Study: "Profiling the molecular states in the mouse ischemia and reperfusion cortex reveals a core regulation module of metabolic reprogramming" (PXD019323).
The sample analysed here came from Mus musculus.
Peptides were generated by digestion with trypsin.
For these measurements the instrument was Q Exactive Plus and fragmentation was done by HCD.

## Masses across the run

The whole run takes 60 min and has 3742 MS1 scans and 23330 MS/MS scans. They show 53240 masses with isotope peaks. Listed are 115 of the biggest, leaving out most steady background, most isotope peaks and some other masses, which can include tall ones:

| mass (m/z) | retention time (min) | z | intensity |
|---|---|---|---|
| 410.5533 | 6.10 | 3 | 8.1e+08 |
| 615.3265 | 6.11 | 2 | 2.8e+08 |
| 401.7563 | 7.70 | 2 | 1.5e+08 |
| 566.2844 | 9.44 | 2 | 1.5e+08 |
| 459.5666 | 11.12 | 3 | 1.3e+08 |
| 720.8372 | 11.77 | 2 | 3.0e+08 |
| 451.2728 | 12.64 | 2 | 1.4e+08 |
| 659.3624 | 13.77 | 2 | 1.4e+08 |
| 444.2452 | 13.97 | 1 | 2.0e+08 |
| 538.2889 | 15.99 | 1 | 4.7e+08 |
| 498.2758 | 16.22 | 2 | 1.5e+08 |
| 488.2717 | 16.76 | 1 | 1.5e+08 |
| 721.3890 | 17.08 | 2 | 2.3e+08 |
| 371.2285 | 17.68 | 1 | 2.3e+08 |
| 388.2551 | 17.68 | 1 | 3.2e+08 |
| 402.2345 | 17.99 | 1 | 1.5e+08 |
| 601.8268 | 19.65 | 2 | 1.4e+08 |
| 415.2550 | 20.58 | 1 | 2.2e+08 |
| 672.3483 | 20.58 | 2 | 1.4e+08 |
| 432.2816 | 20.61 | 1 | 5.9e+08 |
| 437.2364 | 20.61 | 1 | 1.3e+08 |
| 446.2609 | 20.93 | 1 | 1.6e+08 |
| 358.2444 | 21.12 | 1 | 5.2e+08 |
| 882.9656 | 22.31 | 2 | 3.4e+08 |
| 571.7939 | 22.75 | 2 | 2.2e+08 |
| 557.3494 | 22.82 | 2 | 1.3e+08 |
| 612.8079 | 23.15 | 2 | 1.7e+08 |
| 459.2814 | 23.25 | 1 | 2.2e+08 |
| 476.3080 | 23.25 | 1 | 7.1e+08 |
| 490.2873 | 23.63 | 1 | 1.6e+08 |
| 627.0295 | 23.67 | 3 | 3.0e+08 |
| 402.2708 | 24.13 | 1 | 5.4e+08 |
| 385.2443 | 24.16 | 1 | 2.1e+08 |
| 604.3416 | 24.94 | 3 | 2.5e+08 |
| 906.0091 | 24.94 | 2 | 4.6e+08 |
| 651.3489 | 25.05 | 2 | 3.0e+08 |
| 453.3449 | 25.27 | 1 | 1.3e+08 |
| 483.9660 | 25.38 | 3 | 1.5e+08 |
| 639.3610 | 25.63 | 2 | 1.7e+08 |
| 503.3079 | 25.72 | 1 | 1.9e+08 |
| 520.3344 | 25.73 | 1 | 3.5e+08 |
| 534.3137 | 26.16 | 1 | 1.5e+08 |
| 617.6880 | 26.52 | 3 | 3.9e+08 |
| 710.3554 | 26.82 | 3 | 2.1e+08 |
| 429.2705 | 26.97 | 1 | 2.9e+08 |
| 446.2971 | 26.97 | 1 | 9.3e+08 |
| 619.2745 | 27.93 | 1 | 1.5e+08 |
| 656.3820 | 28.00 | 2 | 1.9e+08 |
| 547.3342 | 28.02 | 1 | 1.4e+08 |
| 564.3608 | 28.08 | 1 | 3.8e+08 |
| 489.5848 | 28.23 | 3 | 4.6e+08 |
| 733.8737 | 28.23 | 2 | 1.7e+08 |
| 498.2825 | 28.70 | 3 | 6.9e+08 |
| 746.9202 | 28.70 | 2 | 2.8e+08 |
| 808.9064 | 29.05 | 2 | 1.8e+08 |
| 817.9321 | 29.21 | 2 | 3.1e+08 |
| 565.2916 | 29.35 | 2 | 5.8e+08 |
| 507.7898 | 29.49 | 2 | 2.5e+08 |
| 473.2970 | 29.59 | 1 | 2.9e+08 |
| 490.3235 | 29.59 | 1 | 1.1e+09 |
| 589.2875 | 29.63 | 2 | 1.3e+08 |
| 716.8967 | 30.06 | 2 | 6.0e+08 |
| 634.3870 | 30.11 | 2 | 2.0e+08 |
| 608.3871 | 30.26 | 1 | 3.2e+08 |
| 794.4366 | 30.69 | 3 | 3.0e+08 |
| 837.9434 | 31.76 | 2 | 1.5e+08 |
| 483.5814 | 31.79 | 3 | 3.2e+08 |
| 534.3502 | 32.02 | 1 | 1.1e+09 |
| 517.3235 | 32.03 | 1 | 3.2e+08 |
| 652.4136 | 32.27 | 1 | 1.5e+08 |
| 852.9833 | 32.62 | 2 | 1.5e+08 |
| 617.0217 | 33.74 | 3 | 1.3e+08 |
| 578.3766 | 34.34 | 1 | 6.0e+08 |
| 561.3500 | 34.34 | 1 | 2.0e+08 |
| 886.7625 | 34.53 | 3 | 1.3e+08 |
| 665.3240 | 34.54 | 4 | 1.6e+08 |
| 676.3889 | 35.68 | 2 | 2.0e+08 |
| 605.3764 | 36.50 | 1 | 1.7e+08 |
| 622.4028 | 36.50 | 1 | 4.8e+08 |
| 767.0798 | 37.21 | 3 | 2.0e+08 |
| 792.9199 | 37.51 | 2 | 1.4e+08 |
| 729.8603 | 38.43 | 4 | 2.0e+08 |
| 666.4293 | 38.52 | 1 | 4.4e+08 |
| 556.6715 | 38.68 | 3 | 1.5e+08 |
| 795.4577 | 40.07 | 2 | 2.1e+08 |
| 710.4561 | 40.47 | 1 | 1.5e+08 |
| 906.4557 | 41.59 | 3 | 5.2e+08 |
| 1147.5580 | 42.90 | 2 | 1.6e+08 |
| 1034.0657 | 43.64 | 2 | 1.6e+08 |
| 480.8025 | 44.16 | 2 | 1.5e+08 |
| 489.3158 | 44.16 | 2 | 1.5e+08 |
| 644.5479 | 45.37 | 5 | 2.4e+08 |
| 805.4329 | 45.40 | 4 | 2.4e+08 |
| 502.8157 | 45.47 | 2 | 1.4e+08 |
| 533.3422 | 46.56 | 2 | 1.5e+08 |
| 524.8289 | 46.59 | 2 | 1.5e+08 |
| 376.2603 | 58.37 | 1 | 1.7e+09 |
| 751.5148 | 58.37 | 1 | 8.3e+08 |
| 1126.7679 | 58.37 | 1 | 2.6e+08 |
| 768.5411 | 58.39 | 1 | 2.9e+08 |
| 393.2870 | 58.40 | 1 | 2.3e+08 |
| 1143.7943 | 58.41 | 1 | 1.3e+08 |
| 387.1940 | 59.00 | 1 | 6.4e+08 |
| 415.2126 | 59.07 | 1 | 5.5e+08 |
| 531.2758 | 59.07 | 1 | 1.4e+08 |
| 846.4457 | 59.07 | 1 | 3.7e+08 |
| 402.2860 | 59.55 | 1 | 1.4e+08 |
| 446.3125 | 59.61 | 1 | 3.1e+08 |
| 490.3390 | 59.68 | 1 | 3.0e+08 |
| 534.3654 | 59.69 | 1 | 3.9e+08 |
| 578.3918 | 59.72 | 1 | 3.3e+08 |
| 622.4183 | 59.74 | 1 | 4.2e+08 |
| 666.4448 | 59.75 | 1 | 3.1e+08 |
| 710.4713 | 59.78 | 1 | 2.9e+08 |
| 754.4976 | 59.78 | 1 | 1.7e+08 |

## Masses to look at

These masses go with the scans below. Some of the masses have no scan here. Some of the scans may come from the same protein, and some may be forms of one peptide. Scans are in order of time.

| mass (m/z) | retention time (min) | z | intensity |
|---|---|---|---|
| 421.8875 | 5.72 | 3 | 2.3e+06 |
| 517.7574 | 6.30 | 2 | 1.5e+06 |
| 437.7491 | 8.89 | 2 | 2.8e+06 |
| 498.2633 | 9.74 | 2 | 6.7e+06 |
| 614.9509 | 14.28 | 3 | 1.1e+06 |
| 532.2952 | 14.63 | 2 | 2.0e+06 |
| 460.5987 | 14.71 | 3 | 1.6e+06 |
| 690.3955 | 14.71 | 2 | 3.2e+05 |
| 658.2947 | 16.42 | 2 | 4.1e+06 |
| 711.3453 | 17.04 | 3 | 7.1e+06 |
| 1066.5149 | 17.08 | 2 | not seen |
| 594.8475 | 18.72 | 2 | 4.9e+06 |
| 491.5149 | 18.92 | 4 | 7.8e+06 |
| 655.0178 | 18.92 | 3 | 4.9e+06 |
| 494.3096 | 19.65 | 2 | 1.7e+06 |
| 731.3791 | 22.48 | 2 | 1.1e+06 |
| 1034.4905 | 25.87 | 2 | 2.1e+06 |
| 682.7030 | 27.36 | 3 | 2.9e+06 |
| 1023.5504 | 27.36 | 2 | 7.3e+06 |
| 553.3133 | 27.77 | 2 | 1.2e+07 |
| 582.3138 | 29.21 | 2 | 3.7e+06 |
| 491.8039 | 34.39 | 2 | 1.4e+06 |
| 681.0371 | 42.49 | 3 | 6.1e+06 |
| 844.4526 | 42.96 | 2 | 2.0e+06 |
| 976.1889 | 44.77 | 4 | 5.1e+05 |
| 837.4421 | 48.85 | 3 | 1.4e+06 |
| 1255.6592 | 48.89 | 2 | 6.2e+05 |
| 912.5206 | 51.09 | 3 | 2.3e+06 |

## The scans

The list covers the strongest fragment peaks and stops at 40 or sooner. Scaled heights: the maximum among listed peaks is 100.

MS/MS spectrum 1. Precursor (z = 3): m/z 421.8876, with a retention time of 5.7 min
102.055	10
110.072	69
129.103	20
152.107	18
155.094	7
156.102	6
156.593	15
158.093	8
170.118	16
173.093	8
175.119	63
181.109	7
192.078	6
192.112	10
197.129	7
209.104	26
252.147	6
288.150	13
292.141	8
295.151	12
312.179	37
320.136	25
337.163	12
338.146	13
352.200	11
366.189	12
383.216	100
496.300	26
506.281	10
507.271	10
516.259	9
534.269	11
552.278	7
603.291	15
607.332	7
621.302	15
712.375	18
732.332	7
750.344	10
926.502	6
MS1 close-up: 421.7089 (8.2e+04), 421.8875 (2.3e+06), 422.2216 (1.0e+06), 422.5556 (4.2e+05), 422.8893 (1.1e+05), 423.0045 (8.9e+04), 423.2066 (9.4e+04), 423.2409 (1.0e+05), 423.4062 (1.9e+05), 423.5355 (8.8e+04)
Interpreted peaks:
175.119	y1 +R
312.179	y2 +H
156.593	y2(2+)
383.216	y3 +A
192.112	y3(2+)
496.300	y4 +I
712.375	y6 +SE
926.502	y7 +K[+86.0368]
338.146	b3 +EAH
552.278	b4 +K[+86.0368]
158.093	y1-17
295.151	y2-17
366.189	y3-17
607.332	y5-18
320.136	b3-18
534.269	b4-18
621.302	b5-18
750.344	b6-18
102.055	a1
173.093	a2
181.109	int. AH-28
209.104	int. AH
352.200	int. HK[+86.0368]
110.072	H immonium
Shortlist:
#1 EAHK[+86.0368]SEIAHR	probable, 90%

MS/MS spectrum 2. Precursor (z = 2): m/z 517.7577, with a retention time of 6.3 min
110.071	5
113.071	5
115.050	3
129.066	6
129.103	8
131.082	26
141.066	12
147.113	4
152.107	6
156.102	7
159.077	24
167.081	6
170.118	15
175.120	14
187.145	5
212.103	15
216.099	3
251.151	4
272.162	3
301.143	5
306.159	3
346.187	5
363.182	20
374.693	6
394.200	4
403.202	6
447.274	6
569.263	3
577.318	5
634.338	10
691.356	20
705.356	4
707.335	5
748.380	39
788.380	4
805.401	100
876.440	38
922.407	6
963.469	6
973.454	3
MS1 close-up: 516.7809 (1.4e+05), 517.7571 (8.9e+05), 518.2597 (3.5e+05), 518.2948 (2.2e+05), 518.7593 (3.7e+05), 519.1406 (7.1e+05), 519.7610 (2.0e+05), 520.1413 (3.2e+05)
Interpreted peaks:
175.120	y1 +R
306.159	y2 +M
363.182	y3 +G
577.318	y4 +K[+86.0368]
634.338	y5 +G
691.356	y6 +G
346.187	y6(2+)
748.380	y7 +G
374.693	y7(2+)
805.401	y8 +G
403.202	y8(2+)
876.440	y9 +A
963.469	y10 +S
159.077	b2 +AS
788.380	y8-17
141.066	b2-18
212.103	b3-18
131.082	a2
115.050	int. GG
129.066	int. AG
216.099	int. SAG
272.162	int. GK[+86.0368]
Shortlist:
#1 ASAGGGGK[+86.0368]GMR	probable, 90%

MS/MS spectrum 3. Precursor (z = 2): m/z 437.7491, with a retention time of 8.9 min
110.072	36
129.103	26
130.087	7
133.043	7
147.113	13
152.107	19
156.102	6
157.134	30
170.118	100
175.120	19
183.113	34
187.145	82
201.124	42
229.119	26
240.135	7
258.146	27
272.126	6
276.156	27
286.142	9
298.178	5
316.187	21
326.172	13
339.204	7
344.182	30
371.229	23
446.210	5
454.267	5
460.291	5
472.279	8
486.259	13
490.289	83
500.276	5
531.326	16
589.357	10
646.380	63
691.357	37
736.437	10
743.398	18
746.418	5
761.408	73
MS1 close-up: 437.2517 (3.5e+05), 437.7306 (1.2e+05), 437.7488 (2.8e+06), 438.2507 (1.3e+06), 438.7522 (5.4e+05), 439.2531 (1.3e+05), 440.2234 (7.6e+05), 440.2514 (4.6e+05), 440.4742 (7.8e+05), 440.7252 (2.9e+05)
Interpreted peaks:
147.113	y1 +K
276.156	y2 +E
490.289	y3 +K[+86.0368]
589.357	y4 +V
646.380	y5 +G
761.408	y6 +D
229.119	b2 +LD
286.142	b3 +G
129.103	y1-18
130.087	y1-17
472.279	y3-18
743.398	y6-18
201.124	a2
258.146	a3
272.126	int. DGV
316.187	int. K[+86.0368]E-28
326.172	int. K[+86.0368]E-18
344.182	int. K[+86.0368]E
371.229	int. GVK[+86.0368]
486.259	int. DGVK[+86.0368]
500.276	int. GVK[+86.0368]E
Shortlist:
#1 LDGVK[+86.0368]EK	probable, 90%

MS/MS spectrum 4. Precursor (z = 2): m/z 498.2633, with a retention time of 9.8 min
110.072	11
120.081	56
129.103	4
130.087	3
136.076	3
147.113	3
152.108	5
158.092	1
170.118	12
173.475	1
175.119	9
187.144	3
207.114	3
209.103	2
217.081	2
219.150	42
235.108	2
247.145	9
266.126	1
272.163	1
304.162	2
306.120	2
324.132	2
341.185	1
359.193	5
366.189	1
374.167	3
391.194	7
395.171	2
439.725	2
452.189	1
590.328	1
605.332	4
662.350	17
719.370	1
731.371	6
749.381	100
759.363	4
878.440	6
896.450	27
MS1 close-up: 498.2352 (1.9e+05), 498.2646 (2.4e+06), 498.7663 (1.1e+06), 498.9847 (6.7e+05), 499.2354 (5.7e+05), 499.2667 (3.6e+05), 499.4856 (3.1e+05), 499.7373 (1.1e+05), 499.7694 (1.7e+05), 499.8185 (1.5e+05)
Interpreted peaks:
175.119	y1 +R
304.162	y2 +E
662.350	y5 +GK[+86.0368]S
749.381	y6 +S
896.450	y7 +F
247.145	b2 +VF
605.332	b5 +SGK[+86.0368]
158.092	y1-17
374.167	y3-17
731.371	y6-18
366.189	y6-18(2+)
878.440	y7-18
439.725	y7-18(2+)
219.150	a2
207.114	int. FS-28
217.081	int. SE
235.108	int. FS
272.163	int. GK[+86.0368]
341.185	int. SGK[+86.0368]-18
359.193	int. SGK[+86.0368]
120.081	F immonium
Shortlist:
#1 VFSGK[+86.0368]SER	probable, 90%

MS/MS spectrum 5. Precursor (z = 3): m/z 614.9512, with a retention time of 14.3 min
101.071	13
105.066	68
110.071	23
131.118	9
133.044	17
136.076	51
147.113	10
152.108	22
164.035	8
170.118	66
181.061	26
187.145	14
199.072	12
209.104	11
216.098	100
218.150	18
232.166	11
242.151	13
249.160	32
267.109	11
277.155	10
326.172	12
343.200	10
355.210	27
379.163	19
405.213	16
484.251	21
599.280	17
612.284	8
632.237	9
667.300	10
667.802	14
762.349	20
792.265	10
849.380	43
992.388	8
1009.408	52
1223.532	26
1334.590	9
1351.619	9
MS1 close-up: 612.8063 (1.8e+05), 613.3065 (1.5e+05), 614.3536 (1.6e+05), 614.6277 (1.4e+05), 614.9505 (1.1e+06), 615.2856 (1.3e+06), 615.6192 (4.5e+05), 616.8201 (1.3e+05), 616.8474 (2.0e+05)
Interpreted peaks:
147.113	y1 +K
218.150	y2 +A
355.210	y3 +H
484.251	y4 +E
599.280	y5 +D
762.349	y6 +Y
849.380	y7 +S
1009.408	y8 +C[+57.0215]
1223.532	y9 +K[+86.0368]
216.098	b2 +SQ
379.163	b3 +Y
992.388	y8-17
1334.590	y10-17
667.300	y10-18(2+)
199.072	b2-17
209.104	int. HA
242.151	int. LQ
249.160	int. YL-28
267.109	int. EH
277.155	int. YL
343.200	int. QK[+86.0368]
405.213	int. QYL
101.071	Q immonium
110.071	H immonium
133.044	C(cam) immonium
136.076	Y immonium
667.802	y10-18(2+) isotope
Shortlist:
#1 SQYLQK[+86.0368]C[+57.0215]SYDEHAK	probable, 90%

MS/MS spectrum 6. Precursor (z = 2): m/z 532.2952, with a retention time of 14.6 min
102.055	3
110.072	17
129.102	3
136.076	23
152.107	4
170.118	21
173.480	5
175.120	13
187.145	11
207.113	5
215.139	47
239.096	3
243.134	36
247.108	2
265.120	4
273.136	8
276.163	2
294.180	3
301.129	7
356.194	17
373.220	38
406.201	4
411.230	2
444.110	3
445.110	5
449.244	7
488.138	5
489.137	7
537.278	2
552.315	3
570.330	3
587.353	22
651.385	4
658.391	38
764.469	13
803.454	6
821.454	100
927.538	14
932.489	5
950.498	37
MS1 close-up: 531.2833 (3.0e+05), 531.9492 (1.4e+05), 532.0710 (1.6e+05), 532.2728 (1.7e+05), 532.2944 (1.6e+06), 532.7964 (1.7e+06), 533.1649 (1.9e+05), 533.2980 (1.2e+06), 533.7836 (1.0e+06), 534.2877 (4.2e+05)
Interpreted peaks:
175.120	y1 +R
373.220	y3 +PT
587.353	y4 +K[+86.0368]
294.180	y4(2+)
658.391	y5 +A
821.454	y6 +Y
411.230	y6(2+)
950.498	y7 +E
243.134	b2 +IE
406.201	b3 +Y
356.194	y3-17
570.330	y4-17
932.489	y7-18
215.139	a2
449.244	int. YAK[+86.0368]
102.055	E immonium
136.076	Y immonium
Shortlist:
#1 IEYAK[+86.0368]PTR	probable, 90%

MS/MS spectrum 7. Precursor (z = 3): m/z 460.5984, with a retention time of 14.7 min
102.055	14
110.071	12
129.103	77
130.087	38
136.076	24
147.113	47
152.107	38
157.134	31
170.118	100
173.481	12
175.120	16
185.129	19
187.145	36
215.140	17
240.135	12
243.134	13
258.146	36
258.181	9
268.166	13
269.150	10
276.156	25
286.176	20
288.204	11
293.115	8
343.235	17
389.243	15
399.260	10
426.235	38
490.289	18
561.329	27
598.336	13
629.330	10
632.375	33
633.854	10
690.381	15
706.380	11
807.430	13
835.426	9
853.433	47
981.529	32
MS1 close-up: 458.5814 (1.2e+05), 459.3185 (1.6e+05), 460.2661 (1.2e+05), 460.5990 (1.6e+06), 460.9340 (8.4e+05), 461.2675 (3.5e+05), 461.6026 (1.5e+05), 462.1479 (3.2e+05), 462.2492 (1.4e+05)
Interpreted peaks:
147.113	y1 +K
276.156	y2 +E
389.243	y3 +L
490.289	y4 +T
561.329	y5 +A
853.433	y7 +YE
981.529	y8 +K
598.336	y9(2+) +K[+86.0368]
633.854	y10(2+) +A
185.129	b2 +LA
399.260	b3 +K[+86.0368]
129.103	y1-18
130.087	y1-17
258.146	y2-18
835.426	y7-18
157.134	a2
187.145	int. TL-28
215.140	int. TL
243.134	int. LE
258.181	int. AK[+86.0368]-28
286.176	int. AK[+86.0368]
293.115	int. YE
343.235	int. K[+86.0368]K
102.055	E immonium
136.076	Y immonium
Shortlist:
#1 LAK[+86.0368]KYEATLEK	probable, 90%

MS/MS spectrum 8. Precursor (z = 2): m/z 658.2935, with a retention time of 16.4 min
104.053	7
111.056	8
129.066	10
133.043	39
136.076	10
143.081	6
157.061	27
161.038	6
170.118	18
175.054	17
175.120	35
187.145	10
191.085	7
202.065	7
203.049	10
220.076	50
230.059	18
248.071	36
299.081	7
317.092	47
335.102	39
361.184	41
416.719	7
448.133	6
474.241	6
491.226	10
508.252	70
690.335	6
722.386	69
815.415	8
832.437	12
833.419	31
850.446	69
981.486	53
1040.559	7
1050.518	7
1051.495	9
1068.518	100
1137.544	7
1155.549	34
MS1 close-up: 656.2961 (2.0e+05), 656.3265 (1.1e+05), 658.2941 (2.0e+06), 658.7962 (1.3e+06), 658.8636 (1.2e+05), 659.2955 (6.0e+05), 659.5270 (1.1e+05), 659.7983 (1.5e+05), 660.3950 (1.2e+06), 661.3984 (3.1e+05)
Interpreted peaks:
175.120	y1 +R
361.184	y3 +GE
508.252	y4 +F
722.386	y5 +K[+86.0368]
850.446	y6 +Q
981.486	y7 +M
1068.518	y8 +S
1155.549	y9 +S
248.071	b2 +C[+57.0215]S
335.102	b3 +S
491.226	y4-17
832.437	y6-18
833.419	y6-17
416.719	y6-18(2+)
1051.495	y8-17
1137.544	y9-18
230.059	b2-18
317.092	b3-18
448.133	b4-18
133.043	a1
220.076	a2
474.241	int. MQK[+86.0368]
104.053	M immonium
Shortlist:
#1 C[+57.0215]SSMQK[+86.0368]FGER	probable, 90%

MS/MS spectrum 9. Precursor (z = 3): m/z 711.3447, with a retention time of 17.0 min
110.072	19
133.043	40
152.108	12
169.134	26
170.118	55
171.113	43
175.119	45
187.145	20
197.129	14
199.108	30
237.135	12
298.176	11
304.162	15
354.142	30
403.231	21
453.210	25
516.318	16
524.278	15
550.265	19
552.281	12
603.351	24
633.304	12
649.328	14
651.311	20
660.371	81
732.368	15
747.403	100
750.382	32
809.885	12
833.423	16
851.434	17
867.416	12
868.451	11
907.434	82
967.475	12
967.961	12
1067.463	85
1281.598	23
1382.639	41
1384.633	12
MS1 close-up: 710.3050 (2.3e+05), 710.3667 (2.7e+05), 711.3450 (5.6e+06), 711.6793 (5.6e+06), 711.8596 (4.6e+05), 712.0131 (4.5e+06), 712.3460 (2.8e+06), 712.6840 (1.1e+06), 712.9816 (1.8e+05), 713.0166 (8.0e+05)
Interpreted peaks:
175.119	y1 +R
304.162	y2 +E
403.231	y3 +V
516.318	y4 +L
603.351	y5 +S
660.371	y6 +G
747.403	y7 +S
907.434	y8 +C[+57.0215]
1067.463	y9 +C[+57.0215]
1281.598	y10 +K[+86.0368]
1382.639	y11 +T
809.885	y13(2+) +HV
199.108	b2 +TP
298.176	b3 +V
651.311	b6 +SEH
750.382	b7 +V
851.434	b8 +T
633.304	b6-18
732.368	b7-18
833.423	b8-18
524.278	b9-18(2+)
171.113	a2
169.134	int. PV-28
197.129	int. PV
237.135	int. HV
354.142	int. SEH
453.210	int. VSEH
550.265	int. PVSEH
649.328	int. PVSEHV
110.072	H immonium
133.043	C(cam) immonium
Shortlist:
#1 TPVSEHVTK[+86.0368]C[+57.0215]C[+57.0215]SGSLVER	probable, 90%

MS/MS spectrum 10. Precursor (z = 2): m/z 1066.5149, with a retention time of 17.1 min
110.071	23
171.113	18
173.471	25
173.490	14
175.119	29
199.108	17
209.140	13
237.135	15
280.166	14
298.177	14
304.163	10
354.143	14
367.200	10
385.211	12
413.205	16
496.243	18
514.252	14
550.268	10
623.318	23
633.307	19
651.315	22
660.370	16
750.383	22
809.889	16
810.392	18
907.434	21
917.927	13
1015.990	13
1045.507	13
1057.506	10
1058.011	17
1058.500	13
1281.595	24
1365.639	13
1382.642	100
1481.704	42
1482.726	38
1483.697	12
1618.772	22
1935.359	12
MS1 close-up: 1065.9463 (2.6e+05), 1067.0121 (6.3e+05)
Same neutral mass as scan 9, at another charge and at about the same time. Shared peaks include that scan's b7, y1, y2, y6, y8, y10, y11 and y13(2+).
Interpreted peaks:
175.119	y1 +R
304.163	y2 +E
660.370	y6
907.434	y8 +C[+57.0215]S
1281.595	y10 +K[+86.0368]C[+57.0215]
1382.642	y11 +T
1481.704	y12 +V
1618.772	y13 +H
809.889	y13(2+)
917.927	y15(2+) +SE
1015.990	y17(2+) +PV
199.108	b2 +TP
298.177	b3 +V
385.211	b4 +S
514.252	b5 +E
651.315	b6 +H
750.383	b7 +V
280.166	b3-18
367.200	b4-18
496.243	b5-18
633.307	b6-18
171.113	a2
623.318	a6
1057.506	prec-18(2+)
209.140	int. HV-28
237.135	int. HV
354.143	int. SEH
413.205	int. PVSE
550.268	int. PVSEH
110.071	H immonium
810.392	y13(2+) isotope
1058.011	prec-18(2+) isotope
Shortlist:
#1 TPVSEHVTK[+86.0368]C[+57.0215]C[+57.0215]SGSLVER	probable, 90%

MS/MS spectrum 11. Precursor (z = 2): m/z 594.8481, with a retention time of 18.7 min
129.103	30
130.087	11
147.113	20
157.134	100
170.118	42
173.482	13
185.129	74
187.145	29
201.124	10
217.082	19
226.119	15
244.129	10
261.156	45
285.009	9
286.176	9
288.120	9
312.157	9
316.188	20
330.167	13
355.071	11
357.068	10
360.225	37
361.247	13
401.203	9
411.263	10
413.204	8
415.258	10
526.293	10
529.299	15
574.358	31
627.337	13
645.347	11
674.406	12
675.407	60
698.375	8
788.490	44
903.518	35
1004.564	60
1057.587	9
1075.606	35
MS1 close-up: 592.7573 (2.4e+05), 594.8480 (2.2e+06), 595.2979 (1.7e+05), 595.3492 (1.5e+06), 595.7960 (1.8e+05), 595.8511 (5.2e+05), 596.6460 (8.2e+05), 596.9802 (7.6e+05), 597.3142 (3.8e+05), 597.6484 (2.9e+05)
Interpreted peaks:
147.113	y1 +K
261.156	y2 +N
360.225	y3 +V
574.358	y4 +K[+86.0368]
675.407	y5 +T
788.490	y6 +L
903.518	y7 +D
1004.564	y8 +T
1075.606	y9 +A
185.129	b2 +LA
286.176	b3 +T
401.203	b4 +D
129.103	y1-18
130.087	y1-17
244.129	y2-17
1057.587	y9-18
529.299	y9-18(2+)
157.134	a2
217.082	int. TD
288.120	int. ATD
312.157	int. TDL-18
316.188	int. TK[+86.0368]
330.167	int. TDL
415.258	int. TK[+86.0368]V
Shortlist:
#1 LATDLTK[+86.0368]VNK	probable, 90%

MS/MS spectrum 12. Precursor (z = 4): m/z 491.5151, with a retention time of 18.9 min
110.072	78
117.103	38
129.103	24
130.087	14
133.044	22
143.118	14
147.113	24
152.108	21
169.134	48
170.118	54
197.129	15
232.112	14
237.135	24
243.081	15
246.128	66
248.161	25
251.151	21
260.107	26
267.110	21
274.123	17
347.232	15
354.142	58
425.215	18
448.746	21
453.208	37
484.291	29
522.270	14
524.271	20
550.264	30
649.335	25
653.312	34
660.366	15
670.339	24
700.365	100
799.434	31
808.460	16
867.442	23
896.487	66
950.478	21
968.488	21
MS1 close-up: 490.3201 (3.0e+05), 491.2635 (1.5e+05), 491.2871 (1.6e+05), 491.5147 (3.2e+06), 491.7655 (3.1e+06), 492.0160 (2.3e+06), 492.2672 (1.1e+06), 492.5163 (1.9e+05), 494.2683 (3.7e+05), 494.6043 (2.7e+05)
Interpreted peaks:
147.113	y1 +K
248.161	y2 +T
347.232	y3 +V
484.291	y4 +H
700.365	y6 +SE
799.434	y7 +V
896.487	y8 +P
448.746	y8(2+)
260.107	b2 +VC[+57.0215]
129.103	y1-18
130.087	y1-17
232.112	a2
354.142	int. SEH
453.208	int. VSEH
550.264	int. PVSEH
649.335	int. PVSEHV
110.072	H immonium
133.044	C(cam) immonium
Shortlist:
#1 VC[+57.0215]LLHEK[+86.0368]TPVSEHVTK	probable, 85%

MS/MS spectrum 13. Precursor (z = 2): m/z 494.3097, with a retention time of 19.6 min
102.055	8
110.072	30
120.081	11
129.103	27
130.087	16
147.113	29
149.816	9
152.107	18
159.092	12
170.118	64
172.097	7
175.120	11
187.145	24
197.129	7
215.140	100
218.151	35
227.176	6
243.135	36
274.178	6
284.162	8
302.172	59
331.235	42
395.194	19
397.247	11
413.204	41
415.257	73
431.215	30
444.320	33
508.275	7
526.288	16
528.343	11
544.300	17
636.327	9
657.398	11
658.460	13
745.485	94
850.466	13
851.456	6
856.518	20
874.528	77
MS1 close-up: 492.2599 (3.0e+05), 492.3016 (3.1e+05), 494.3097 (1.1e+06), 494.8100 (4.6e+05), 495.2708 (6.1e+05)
Interpreted peaks:
147.113	y1 +K
218.151	y2 +A
331.235	y3 +L
444.320	y4 +L
745.485	y6 +SK[+86.0368]
874.528	y7 +E
243.135	b2 +IE
544.300	b4 +SK[+86.0368]
129.103	y1-18
130.087	y1-17
856.518	y7-18
526.288	b4-18
215.140	a2
302.172	a3
227.176	int. LL
397.247	int. SK[+86.0368]L-18
413.204	int. ESK[+86.0368]-18
415.257	int. SK[+86.0368]L
431.215	int. ESK[+86.0368]
528.343	int. SK[+86.0368]LL
102.055	E immonium
Shortlist:
#1 IESK[+86.0368]LLAK	probable, 90%

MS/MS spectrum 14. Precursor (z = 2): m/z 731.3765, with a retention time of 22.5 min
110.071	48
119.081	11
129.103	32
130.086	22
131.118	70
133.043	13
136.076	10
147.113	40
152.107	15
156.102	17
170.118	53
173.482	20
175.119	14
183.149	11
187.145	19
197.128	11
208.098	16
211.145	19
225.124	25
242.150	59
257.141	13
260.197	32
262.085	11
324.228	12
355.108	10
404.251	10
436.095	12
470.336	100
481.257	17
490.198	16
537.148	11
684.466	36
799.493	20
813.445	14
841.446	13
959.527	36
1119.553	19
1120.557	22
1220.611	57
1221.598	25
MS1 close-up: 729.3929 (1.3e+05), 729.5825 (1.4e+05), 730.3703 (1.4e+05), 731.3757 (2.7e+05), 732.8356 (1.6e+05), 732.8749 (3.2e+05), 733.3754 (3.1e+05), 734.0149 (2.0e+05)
Interpreted peaks:
147.113	y1 +K
260.197	y2 +L
470.336	y4 +PL
684.466	y5 +K[+86.0368]
799.493	y6 +D
959.527	y7 +C[+57.0215]
1119.553	y8 +C[+57.0215]
1220.611	y9 +T
242.150	b2 +LQ
129.103	y1-18
130.086	y1-17
225.124	b2-17
183.149	int. PL-28
211.145	int. PL
262.085	int. TC[+57.0215]
324.228	int. PLL
436.095	int. C[+57.0215]C[+57.0215]D
490.198	int. C[+57.0215]DK[+86.0368]
133.043	C(cam) immonium
1120.557	y8 isotope
Shortlist:
#1 LQTC[+57.0215]C[+57.0215]DK[+86.0368]PLLK	probable, 90%

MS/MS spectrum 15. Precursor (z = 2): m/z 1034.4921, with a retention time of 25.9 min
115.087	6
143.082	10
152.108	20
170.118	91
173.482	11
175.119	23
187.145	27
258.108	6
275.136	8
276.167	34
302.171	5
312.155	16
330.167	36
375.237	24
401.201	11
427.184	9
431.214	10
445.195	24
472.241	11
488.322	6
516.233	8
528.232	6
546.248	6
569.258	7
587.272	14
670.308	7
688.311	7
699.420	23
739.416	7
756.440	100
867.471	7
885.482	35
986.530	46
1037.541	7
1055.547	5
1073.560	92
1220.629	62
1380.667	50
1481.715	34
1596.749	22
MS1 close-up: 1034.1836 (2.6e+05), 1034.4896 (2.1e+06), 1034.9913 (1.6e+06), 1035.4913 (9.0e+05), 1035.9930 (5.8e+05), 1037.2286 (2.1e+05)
Interpreted peaks:
175.119	y1 +R
276.167	y2 +T
375.237	y3 +V
488.322	y4 +L
699.420	y6 +PN
756.440	y7 +G
885.482	y8 +E
986.530	y9 +T
1073.560	y10 +S
1220.629	y11 +F
1380.667	y12 +C[+57.0215]
1481.715	y13 +T
1596.749	y14 +D
143.082	b2 +AA
258.108	b3 +D
472.241	b4 +K[+86.0368]
587.272	b5 +D
688.311	b6 +T
739.416	y7-17
867.471	y8-18
1055.547	y10-18
569.258	b5-18
670.308	b6-18
115.087	a2
302.171	int. DK[+86.0368]-28
330.167	int. DK[+86.0368]
431.214	int. K[+86.0368]DT
445.195	int. DK[+86.0368]D
516.233	int. ADK[+86.0368]D
Shortlist:
#1 AADK[+86.0368]DTC[+57.0215]FSTEGPNLVTR	probable, 90%

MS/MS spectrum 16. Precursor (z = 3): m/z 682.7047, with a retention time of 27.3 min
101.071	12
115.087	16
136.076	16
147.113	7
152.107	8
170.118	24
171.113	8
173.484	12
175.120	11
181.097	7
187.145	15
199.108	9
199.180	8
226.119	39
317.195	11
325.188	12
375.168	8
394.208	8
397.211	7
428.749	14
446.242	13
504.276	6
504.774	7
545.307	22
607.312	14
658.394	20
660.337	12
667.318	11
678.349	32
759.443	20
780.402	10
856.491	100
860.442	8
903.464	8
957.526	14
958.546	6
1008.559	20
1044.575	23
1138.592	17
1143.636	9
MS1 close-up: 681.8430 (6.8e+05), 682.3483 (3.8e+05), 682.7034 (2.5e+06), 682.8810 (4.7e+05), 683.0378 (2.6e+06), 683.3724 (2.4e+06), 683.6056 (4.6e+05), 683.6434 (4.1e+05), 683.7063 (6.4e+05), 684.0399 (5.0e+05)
Interpreted peaks:
175.120	y1 +R
317.195	y3 +AA
446.242	y4 +E
545.307	y5 +V
658.394	y6 +L
759.443	y7 +T
856.491	y8 +P
428.749	y8(2+)
957.526	y9 +T
1044.575	y10 +S
1143.636	y11 +V
607.312	b4
678.349	b5 +A
903.464	b7 +PQ
375.168	b3-18
660.337	b5-18
171.113	int. TP-28
181.097	int. TP-18
199.108	int. TP
226.119	int. PQ
325.188	int. PQV
101.071	Q immonium
136.076	Y immonium
Shortlist:
#1 YTQK[+86.0368]APQVSTPTLVEAAR	probable, 90%

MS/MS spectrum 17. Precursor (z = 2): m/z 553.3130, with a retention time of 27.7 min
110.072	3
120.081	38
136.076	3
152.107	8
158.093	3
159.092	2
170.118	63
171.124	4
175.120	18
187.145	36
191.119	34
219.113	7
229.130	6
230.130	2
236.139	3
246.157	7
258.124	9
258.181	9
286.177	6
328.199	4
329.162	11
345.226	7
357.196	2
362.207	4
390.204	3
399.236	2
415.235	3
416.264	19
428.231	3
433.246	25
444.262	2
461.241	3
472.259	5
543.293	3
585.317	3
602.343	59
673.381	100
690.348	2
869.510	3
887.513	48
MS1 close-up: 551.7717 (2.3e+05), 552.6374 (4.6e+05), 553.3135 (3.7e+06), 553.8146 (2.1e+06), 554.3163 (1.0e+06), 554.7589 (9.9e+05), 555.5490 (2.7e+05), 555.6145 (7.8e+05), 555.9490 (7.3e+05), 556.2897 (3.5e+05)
Interpreted peaks:
175.120	y1 +R
246.157	y2 +A
345.226	y3 +V
416.264	y4 +A
602.343	y5 +W
673.381	y6 +A
887.513	y7 +K[+86.0368]
444.262	y7(2+)
219.113	b2 +AF
433.246	b3 +K[+86.0368]
158.093	y1-17
229.130	y2-17
328.199	y3-17
399.236	y4-17
585.317	y5-17
415.235	b3-18
191.119	a2
230.130	int. AW-28
258.124	int. AW
258.181	int. K[+86.0368]A-28
286.177	int. K[+86.0368]A
329.162	int. AWA
357.196	int. WAV
362.207	int. FK[+86.0368]
428.231	int. AWAV
472.259	int. K[+86.0368]AW
543.293	int. K[+86.0368]AWA
120.081	F immonium
159.092	W immonium
Shortlist:
#1 AFK[+86.0368]AWAVAR	probable, 90%

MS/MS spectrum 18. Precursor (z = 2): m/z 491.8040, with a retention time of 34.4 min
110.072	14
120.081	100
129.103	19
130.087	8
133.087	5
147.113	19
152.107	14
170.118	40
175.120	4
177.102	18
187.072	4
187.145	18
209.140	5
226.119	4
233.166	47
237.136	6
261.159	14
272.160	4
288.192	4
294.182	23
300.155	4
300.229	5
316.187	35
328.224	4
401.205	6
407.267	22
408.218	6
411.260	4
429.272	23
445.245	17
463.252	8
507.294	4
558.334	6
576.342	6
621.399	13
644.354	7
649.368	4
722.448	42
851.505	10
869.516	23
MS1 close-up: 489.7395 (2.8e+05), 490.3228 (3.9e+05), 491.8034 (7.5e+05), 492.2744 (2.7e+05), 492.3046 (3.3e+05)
Interpreted peaks:
147.113	y1 +K
294.182	y2 +F
407.267	y3 +L
621.399	y4 +K[+86.0368]
722.448	y5 +T
869.516	y6 +F
261.159	b2 +LF
576.342	b4 +TK[+86.0368]
129.103	y1-18
130.087	y1-17
851.505	y6-18
558.334	b4-18
233.166	a2
288.192	int. TK[+86.0368]-28
300.229	int. K[+86.0368]L-28
316.187	int. TK[+86.0368]
328.224	int. K[+86.0368]L
411.260	int. TK[+86.0368]L-18
429.272	int. TK[+86.0368]L
120.081	F immonium
Shortlist:
#1 LFTK[+86.0368]LFK	probable, 90%

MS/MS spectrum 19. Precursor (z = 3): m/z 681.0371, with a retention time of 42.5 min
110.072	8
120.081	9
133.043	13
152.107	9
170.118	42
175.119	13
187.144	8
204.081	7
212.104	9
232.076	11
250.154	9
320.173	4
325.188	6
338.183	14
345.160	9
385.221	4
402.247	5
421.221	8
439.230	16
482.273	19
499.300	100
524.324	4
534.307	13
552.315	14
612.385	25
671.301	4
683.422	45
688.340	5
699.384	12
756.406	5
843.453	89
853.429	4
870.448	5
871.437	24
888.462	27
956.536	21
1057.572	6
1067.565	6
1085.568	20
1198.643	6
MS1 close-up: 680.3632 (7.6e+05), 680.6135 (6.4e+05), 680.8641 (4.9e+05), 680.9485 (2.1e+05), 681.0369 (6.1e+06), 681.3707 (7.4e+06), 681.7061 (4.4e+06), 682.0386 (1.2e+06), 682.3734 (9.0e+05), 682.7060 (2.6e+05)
Interpreted peaks:
175.119	y1 +R
402.247	y3 +NL
499.300	y4 +P
250.154	y4(2+)
612.385	y5 +I
683.422	y6 +A
843.453	y7 +C[+57.0215]
956.536	y8 +L
338.183	b3 +SLH
439.230	b4 +T
552.315	b5 +L
699.384	b6 +F
756.406	b7 +G
871.437	b8 +D
1085.568	b9 +K[+86.0368]
1198.643	b10 +L
385.221	y3-17
482.273	y4-17
320.173	b3-18
421.221	b4-18
534.307	b5-18
853.429	b8-18
1067.565	b9-18
524.324	a5
1057.572	a9
204.081	int. C[+57.0215]A-28
212.104	int. PN
232.076	int. C[+57.0215]A
325.188	int. IPN
345.160	int. LC[+57.0215]A
110.072	H immonium
120.081	F immonium
133.043	C(cam) immonium
Shortlist:
#1 SLHTLFGDK[+86.0368]LC[+57.0215]AIPNLR	probable, 90%

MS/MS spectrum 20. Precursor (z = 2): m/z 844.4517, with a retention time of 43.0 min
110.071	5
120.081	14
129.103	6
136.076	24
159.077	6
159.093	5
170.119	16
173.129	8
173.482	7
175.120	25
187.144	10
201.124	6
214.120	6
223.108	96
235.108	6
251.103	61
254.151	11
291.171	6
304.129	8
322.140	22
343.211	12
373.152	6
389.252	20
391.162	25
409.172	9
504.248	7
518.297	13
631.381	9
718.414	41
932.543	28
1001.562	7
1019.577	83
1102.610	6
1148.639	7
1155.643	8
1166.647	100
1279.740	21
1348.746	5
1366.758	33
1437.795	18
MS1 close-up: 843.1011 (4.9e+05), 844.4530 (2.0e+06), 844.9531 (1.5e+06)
Interpreted peaks:
175.120	y1 +R
389.252	y3 +TL
518.297	y4 +E
631.381	y5 +I
718.414	y6 +S
932.543	y7 +K[+86.0368]
1019.577	y8 +S
1166.647	y9 +F
1279.740	y10 +L
1366.758	y11 +S
1437.795	y12 +A
251.103	b2 +SY
322.140	b3 +A
409.172	b4 +S
1001.562	y8-18
1148.639	y9-18
1348.746	y11-18
304.129	b3-18
391.162	b4-18
504.248	b5-18
223.108	a2
159.077	int. AS
173.129	int. SL-28
201.124	int. SL
235.108	int. YA
120.081	F immonium
136.076	Y immonium
Shortlist:
#1 SYASLFSK[+86.0368]SIETLR	probable, 90%

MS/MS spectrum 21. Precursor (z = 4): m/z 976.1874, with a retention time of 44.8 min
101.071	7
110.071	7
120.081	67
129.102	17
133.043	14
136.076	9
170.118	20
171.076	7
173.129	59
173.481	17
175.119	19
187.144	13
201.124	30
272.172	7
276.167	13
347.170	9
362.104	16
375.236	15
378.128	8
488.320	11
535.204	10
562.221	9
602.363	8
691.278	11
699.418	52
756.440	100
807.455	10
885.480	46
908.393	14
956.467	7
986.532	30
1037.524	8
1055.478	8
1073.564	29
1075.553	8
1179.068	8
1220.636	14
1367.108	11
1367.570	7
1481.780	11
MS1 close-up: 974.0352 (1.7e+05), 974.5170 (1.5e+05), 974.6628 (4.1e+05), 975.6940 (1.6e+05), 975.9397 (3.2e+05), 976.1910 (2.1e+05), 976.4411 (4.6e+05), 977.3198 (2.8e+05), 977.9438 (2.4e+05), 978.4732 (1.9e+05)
Interpreted peaks:
175.119	y1 +R
276.167	y2 +T
375.236	y3 +V
488.320	y4 +L
602.363	y5 +N
699.418	y6 +P
756.440	y7 +G
885.480	y8 +E
986.532	y9 +T
1073.564	y10 +S
1220.636	y11 +F
201.124	b2 +TV
562.221	b5 +MDD
908.393	b8 +FAQ
691.278	b6-18
173.129	a2
347.170	int. FAQ
362.104	int. MDD
101.071	Q immonium
120.081	F immonium
133.043	C(cam) immonium
Shortlist:
#1 TVMDDFAQFLDTC[+57.0215]C[+57.0215]KAADK[+86.0368]DTC[+57.0215]FSTEGPNLVTR isolated at M+2	outside chance, 25%
#2 TVMDDFAQFLDTC[+57.0215]C[+57.0215]K[+86.0368]AADKDTC[+57.0215]FSTEGPNLVTR isolated at M+2	outside chance, 15%

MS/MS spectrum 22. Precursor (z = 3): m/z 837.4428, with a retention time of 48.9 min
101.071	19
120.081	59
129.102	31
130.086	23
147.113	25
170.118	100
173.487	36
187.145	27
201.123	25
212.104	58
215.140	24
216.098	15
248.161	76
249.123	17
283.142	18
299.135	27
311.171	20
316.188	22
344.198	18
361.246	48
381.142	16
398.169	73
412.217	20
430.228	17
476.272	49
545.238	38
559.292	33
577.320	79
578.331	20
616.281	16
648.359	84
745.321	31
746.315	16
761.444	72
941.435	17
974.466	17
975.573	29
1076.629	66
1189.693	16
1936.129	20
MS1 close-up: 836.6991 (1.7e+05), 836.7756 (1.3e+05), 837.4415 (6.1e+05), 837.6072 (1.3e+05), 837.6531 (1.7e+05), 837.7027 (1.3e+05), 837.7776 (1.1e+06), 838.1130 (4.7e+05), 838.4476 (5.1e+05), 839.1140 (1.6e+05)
Interpreted peaks:
147.113	y1 +K
248.161	y2 +T
361.246	y3 +L
476.272	y4 +D
577.320	y5 +T
648.359	y6 +A
761.444	y7 +L
975.573	y8 +K[+86.0368]
1076.629	y9 +T
1189.693	y10 +I
201.123	b2 +LS
430.228	b4 +QT
974.466	b9
129.102	y1-18
130.086	y1-17
311.171	b3-18
412.217	b4-18
559.292	b5-18
187.145	int. IT-28
212.104	int. PN
215.140	int. IT
216.098	int. SQ
249.123	int. TF
283.142	int. PNA
316.188	int. TK[+86.0368]
398.169	int. PNAD
545.238	int. PNADF
101.071	Q immonium
120.081	F immonium
Shortlist:
#1 LSQTFPNADFAEITK[+86.0368]LATDLTK	probable, 90%

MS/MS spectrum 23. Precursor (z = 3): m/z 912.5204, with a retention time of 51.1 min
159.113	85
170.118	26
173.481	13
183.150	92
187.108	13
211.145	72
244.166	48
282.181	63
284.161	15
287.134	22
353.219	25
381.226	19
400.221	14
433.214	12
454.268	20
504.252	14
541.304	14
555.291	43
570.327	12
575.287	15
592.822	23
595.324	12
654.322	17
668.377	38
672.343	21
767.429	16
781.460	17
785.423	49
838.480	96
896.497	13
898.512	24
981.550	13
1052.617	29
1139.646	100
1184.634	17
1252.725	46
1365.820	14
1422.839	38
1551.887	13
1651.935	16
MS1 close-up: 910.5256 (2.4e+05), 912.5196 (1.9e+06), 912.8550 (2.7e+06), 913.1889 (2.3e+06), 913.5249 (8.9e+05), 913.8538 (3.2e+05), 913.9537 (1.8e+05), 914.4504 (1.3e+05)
Interpreted peaks:
244.166	y2 +PK
381.226	y3 +H
555.291	y5 +SS
668.377	y6 +L
781.460	y7 +I
838.480	y8 +G
1052.617	y9 +K[+86.0368]
1139.646	y10 +S
570.327	y10(2+)
1252.725	y11 +I
1365.820	y12 +L
1422.839	y13 +G
1651.935	y15 +TQ
187.108	b2 +SV
284.161	b3 +P
767.429	y14-17(2+)
159.113	a2
183.150	int. PL-28
211.145	int. PL
282.181	int. PLA
287.134	int. TQG
353.219	int. PLAA
400.221	int. ITQG
433.214	int. TSML
454.268	int. PLAAT
541.304	int. PLAATS
Shortlist:
#1 SVPLAATSMLITQGLISK[+86.0368]GILSSHPK	probable, 90%

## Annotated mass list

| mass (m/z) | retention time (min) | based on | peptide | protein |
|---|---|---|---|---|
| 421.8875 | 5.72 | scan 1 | EAHK[+86.0368]SEIAHR | Alb |
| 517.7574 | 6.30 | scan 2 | ASAGGGGK[+86.0368]GMR | Pcca |
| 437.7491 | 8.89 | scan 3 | LDGVK[+86.0368]EK | Alb |
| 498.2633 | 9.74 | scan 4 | VFSGK[+86.0368]SER | Hnrnpl |
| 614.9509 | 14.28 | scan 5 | SQYLQK[+86.0368]C[+57.0215]SYDEHAK | Alb |
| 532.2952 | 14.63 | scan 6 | IEYAK[+86.0368]PTR | Hnrnpl |
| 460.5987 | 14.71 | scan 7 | LAK[+86.0368]KYEATLEK | Alb |
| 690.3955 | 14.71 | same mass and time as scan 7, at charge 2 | LAK[+86.0368]KYEATLEK | Alb |
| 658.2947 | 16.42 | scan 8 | C[+57.0215]SSMQK[+86.0368]FGER | Alb |
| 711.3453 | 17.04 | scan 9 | TPVSEHVTK[+86.0368]C[+57.0215]C[+57.0215]SGSLVER | Alb |
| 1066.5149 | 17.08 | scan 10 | TPVSEHVTK[+86.0368]C[+57.0215]C[+57.0215]SGSLVER | Alb |
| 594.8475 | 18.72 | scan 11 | LATDLTK[+86.0368]VNK | Alb |
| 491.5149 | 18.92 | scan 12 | VC[+57.0215]LLHEK[+86.0368]TPVSEHVTK | Alb |
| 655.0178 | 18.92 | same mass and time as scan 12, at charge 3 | VC[+57.0215]LLHEK[+86.0368]TPVSEHVTK | Alb |
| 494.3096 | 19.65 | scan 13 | IESK[+86.0368]LLAK | Pcca |
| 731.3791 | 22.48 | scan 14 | LQTC[+57.0215]C[+57.0215]DK[+86.0368]PLLK | Alb |
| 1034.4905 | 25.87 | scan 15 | AADK[+86.0368]DTC[+57.0215]FSTEGPNLVTR | Alb |
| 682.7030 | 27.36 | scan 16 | YTQK[+86.0368]APQVSTPTLVEAAR | Alb |
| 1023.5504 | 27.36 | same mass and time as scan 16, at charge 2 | YTQK[+86.0368]APQVSTPTLVEAAR | Alb |
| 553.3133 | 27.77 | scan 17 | AFK[+86.0368]AWAVAR | Alb |
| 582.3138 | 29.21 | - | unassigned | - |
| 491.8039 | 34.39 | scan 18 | LFTK[+86.0368]LFK | Uba2 |
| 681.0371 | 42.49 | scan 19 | SLHTLFGDK[+86.0368]LC[+57.0215]AIPNLR | Alb |
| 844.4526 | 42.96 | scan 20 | SYASLFSK[+86.0368]SIETLR | Uba2 |
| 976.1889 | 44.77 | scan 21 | TVMDDFAQFLDTC[+57.0215]C[+57.0215]KAADK[+86.0368]DTC[+57.0215]FSTEGPNLVTR isolated at M+2 (only a guess) | Alb, if the peptide is right |
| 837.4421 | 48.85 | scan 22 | LSQTFPNADFAEITK[+86.0368]LATDLTK | Alb |
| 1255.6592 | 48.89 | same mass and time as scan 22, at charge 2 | LSQTFPNADFAEITK[+86.0368]LATDLTK | Alb |
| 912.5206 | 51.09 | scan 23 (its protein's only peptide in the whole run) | SVPLAATSMLITQGLISK[+86.0368]GILSSHPK | Ociad1 (rests on one peptide) |

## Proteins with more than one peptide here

- Scans 1, 3, 5, 7, 8, 9, 10, 11, 12, 14, 15, 16, 17, 19 and 22: 14 peptides of Albumin (Alb, P07724). These scans cover residues 25-34, 52-65, 89-105, 206-212, 224-267, 299-309, 373-383, 435-452, 484-508 and 585-602 of its 608 residues. Scan 21 may belong here too.
- Scans 2 and 13: 2 peptides of Propionyl-CoA carboxylase alpha chain, mitochondrial (Pcca, Q91ZA3). These scans cover residues 174-181 and 216-226 of its 724 residues.
- Scans 4 and 6: 2 peptides of Heterogeneous nuclear ribonucleoprotein L (Hnrnpl, Q8R081). These scans cover residues 262-269 and 531-538 of its 586 residues.
- Scans 18 and 20: 2 peptides of SUMO-activating enzyme subunit 2 (Uba2, Q9Z1F9). These scans cover residues 254-260 and 315-328 of its 638 residues.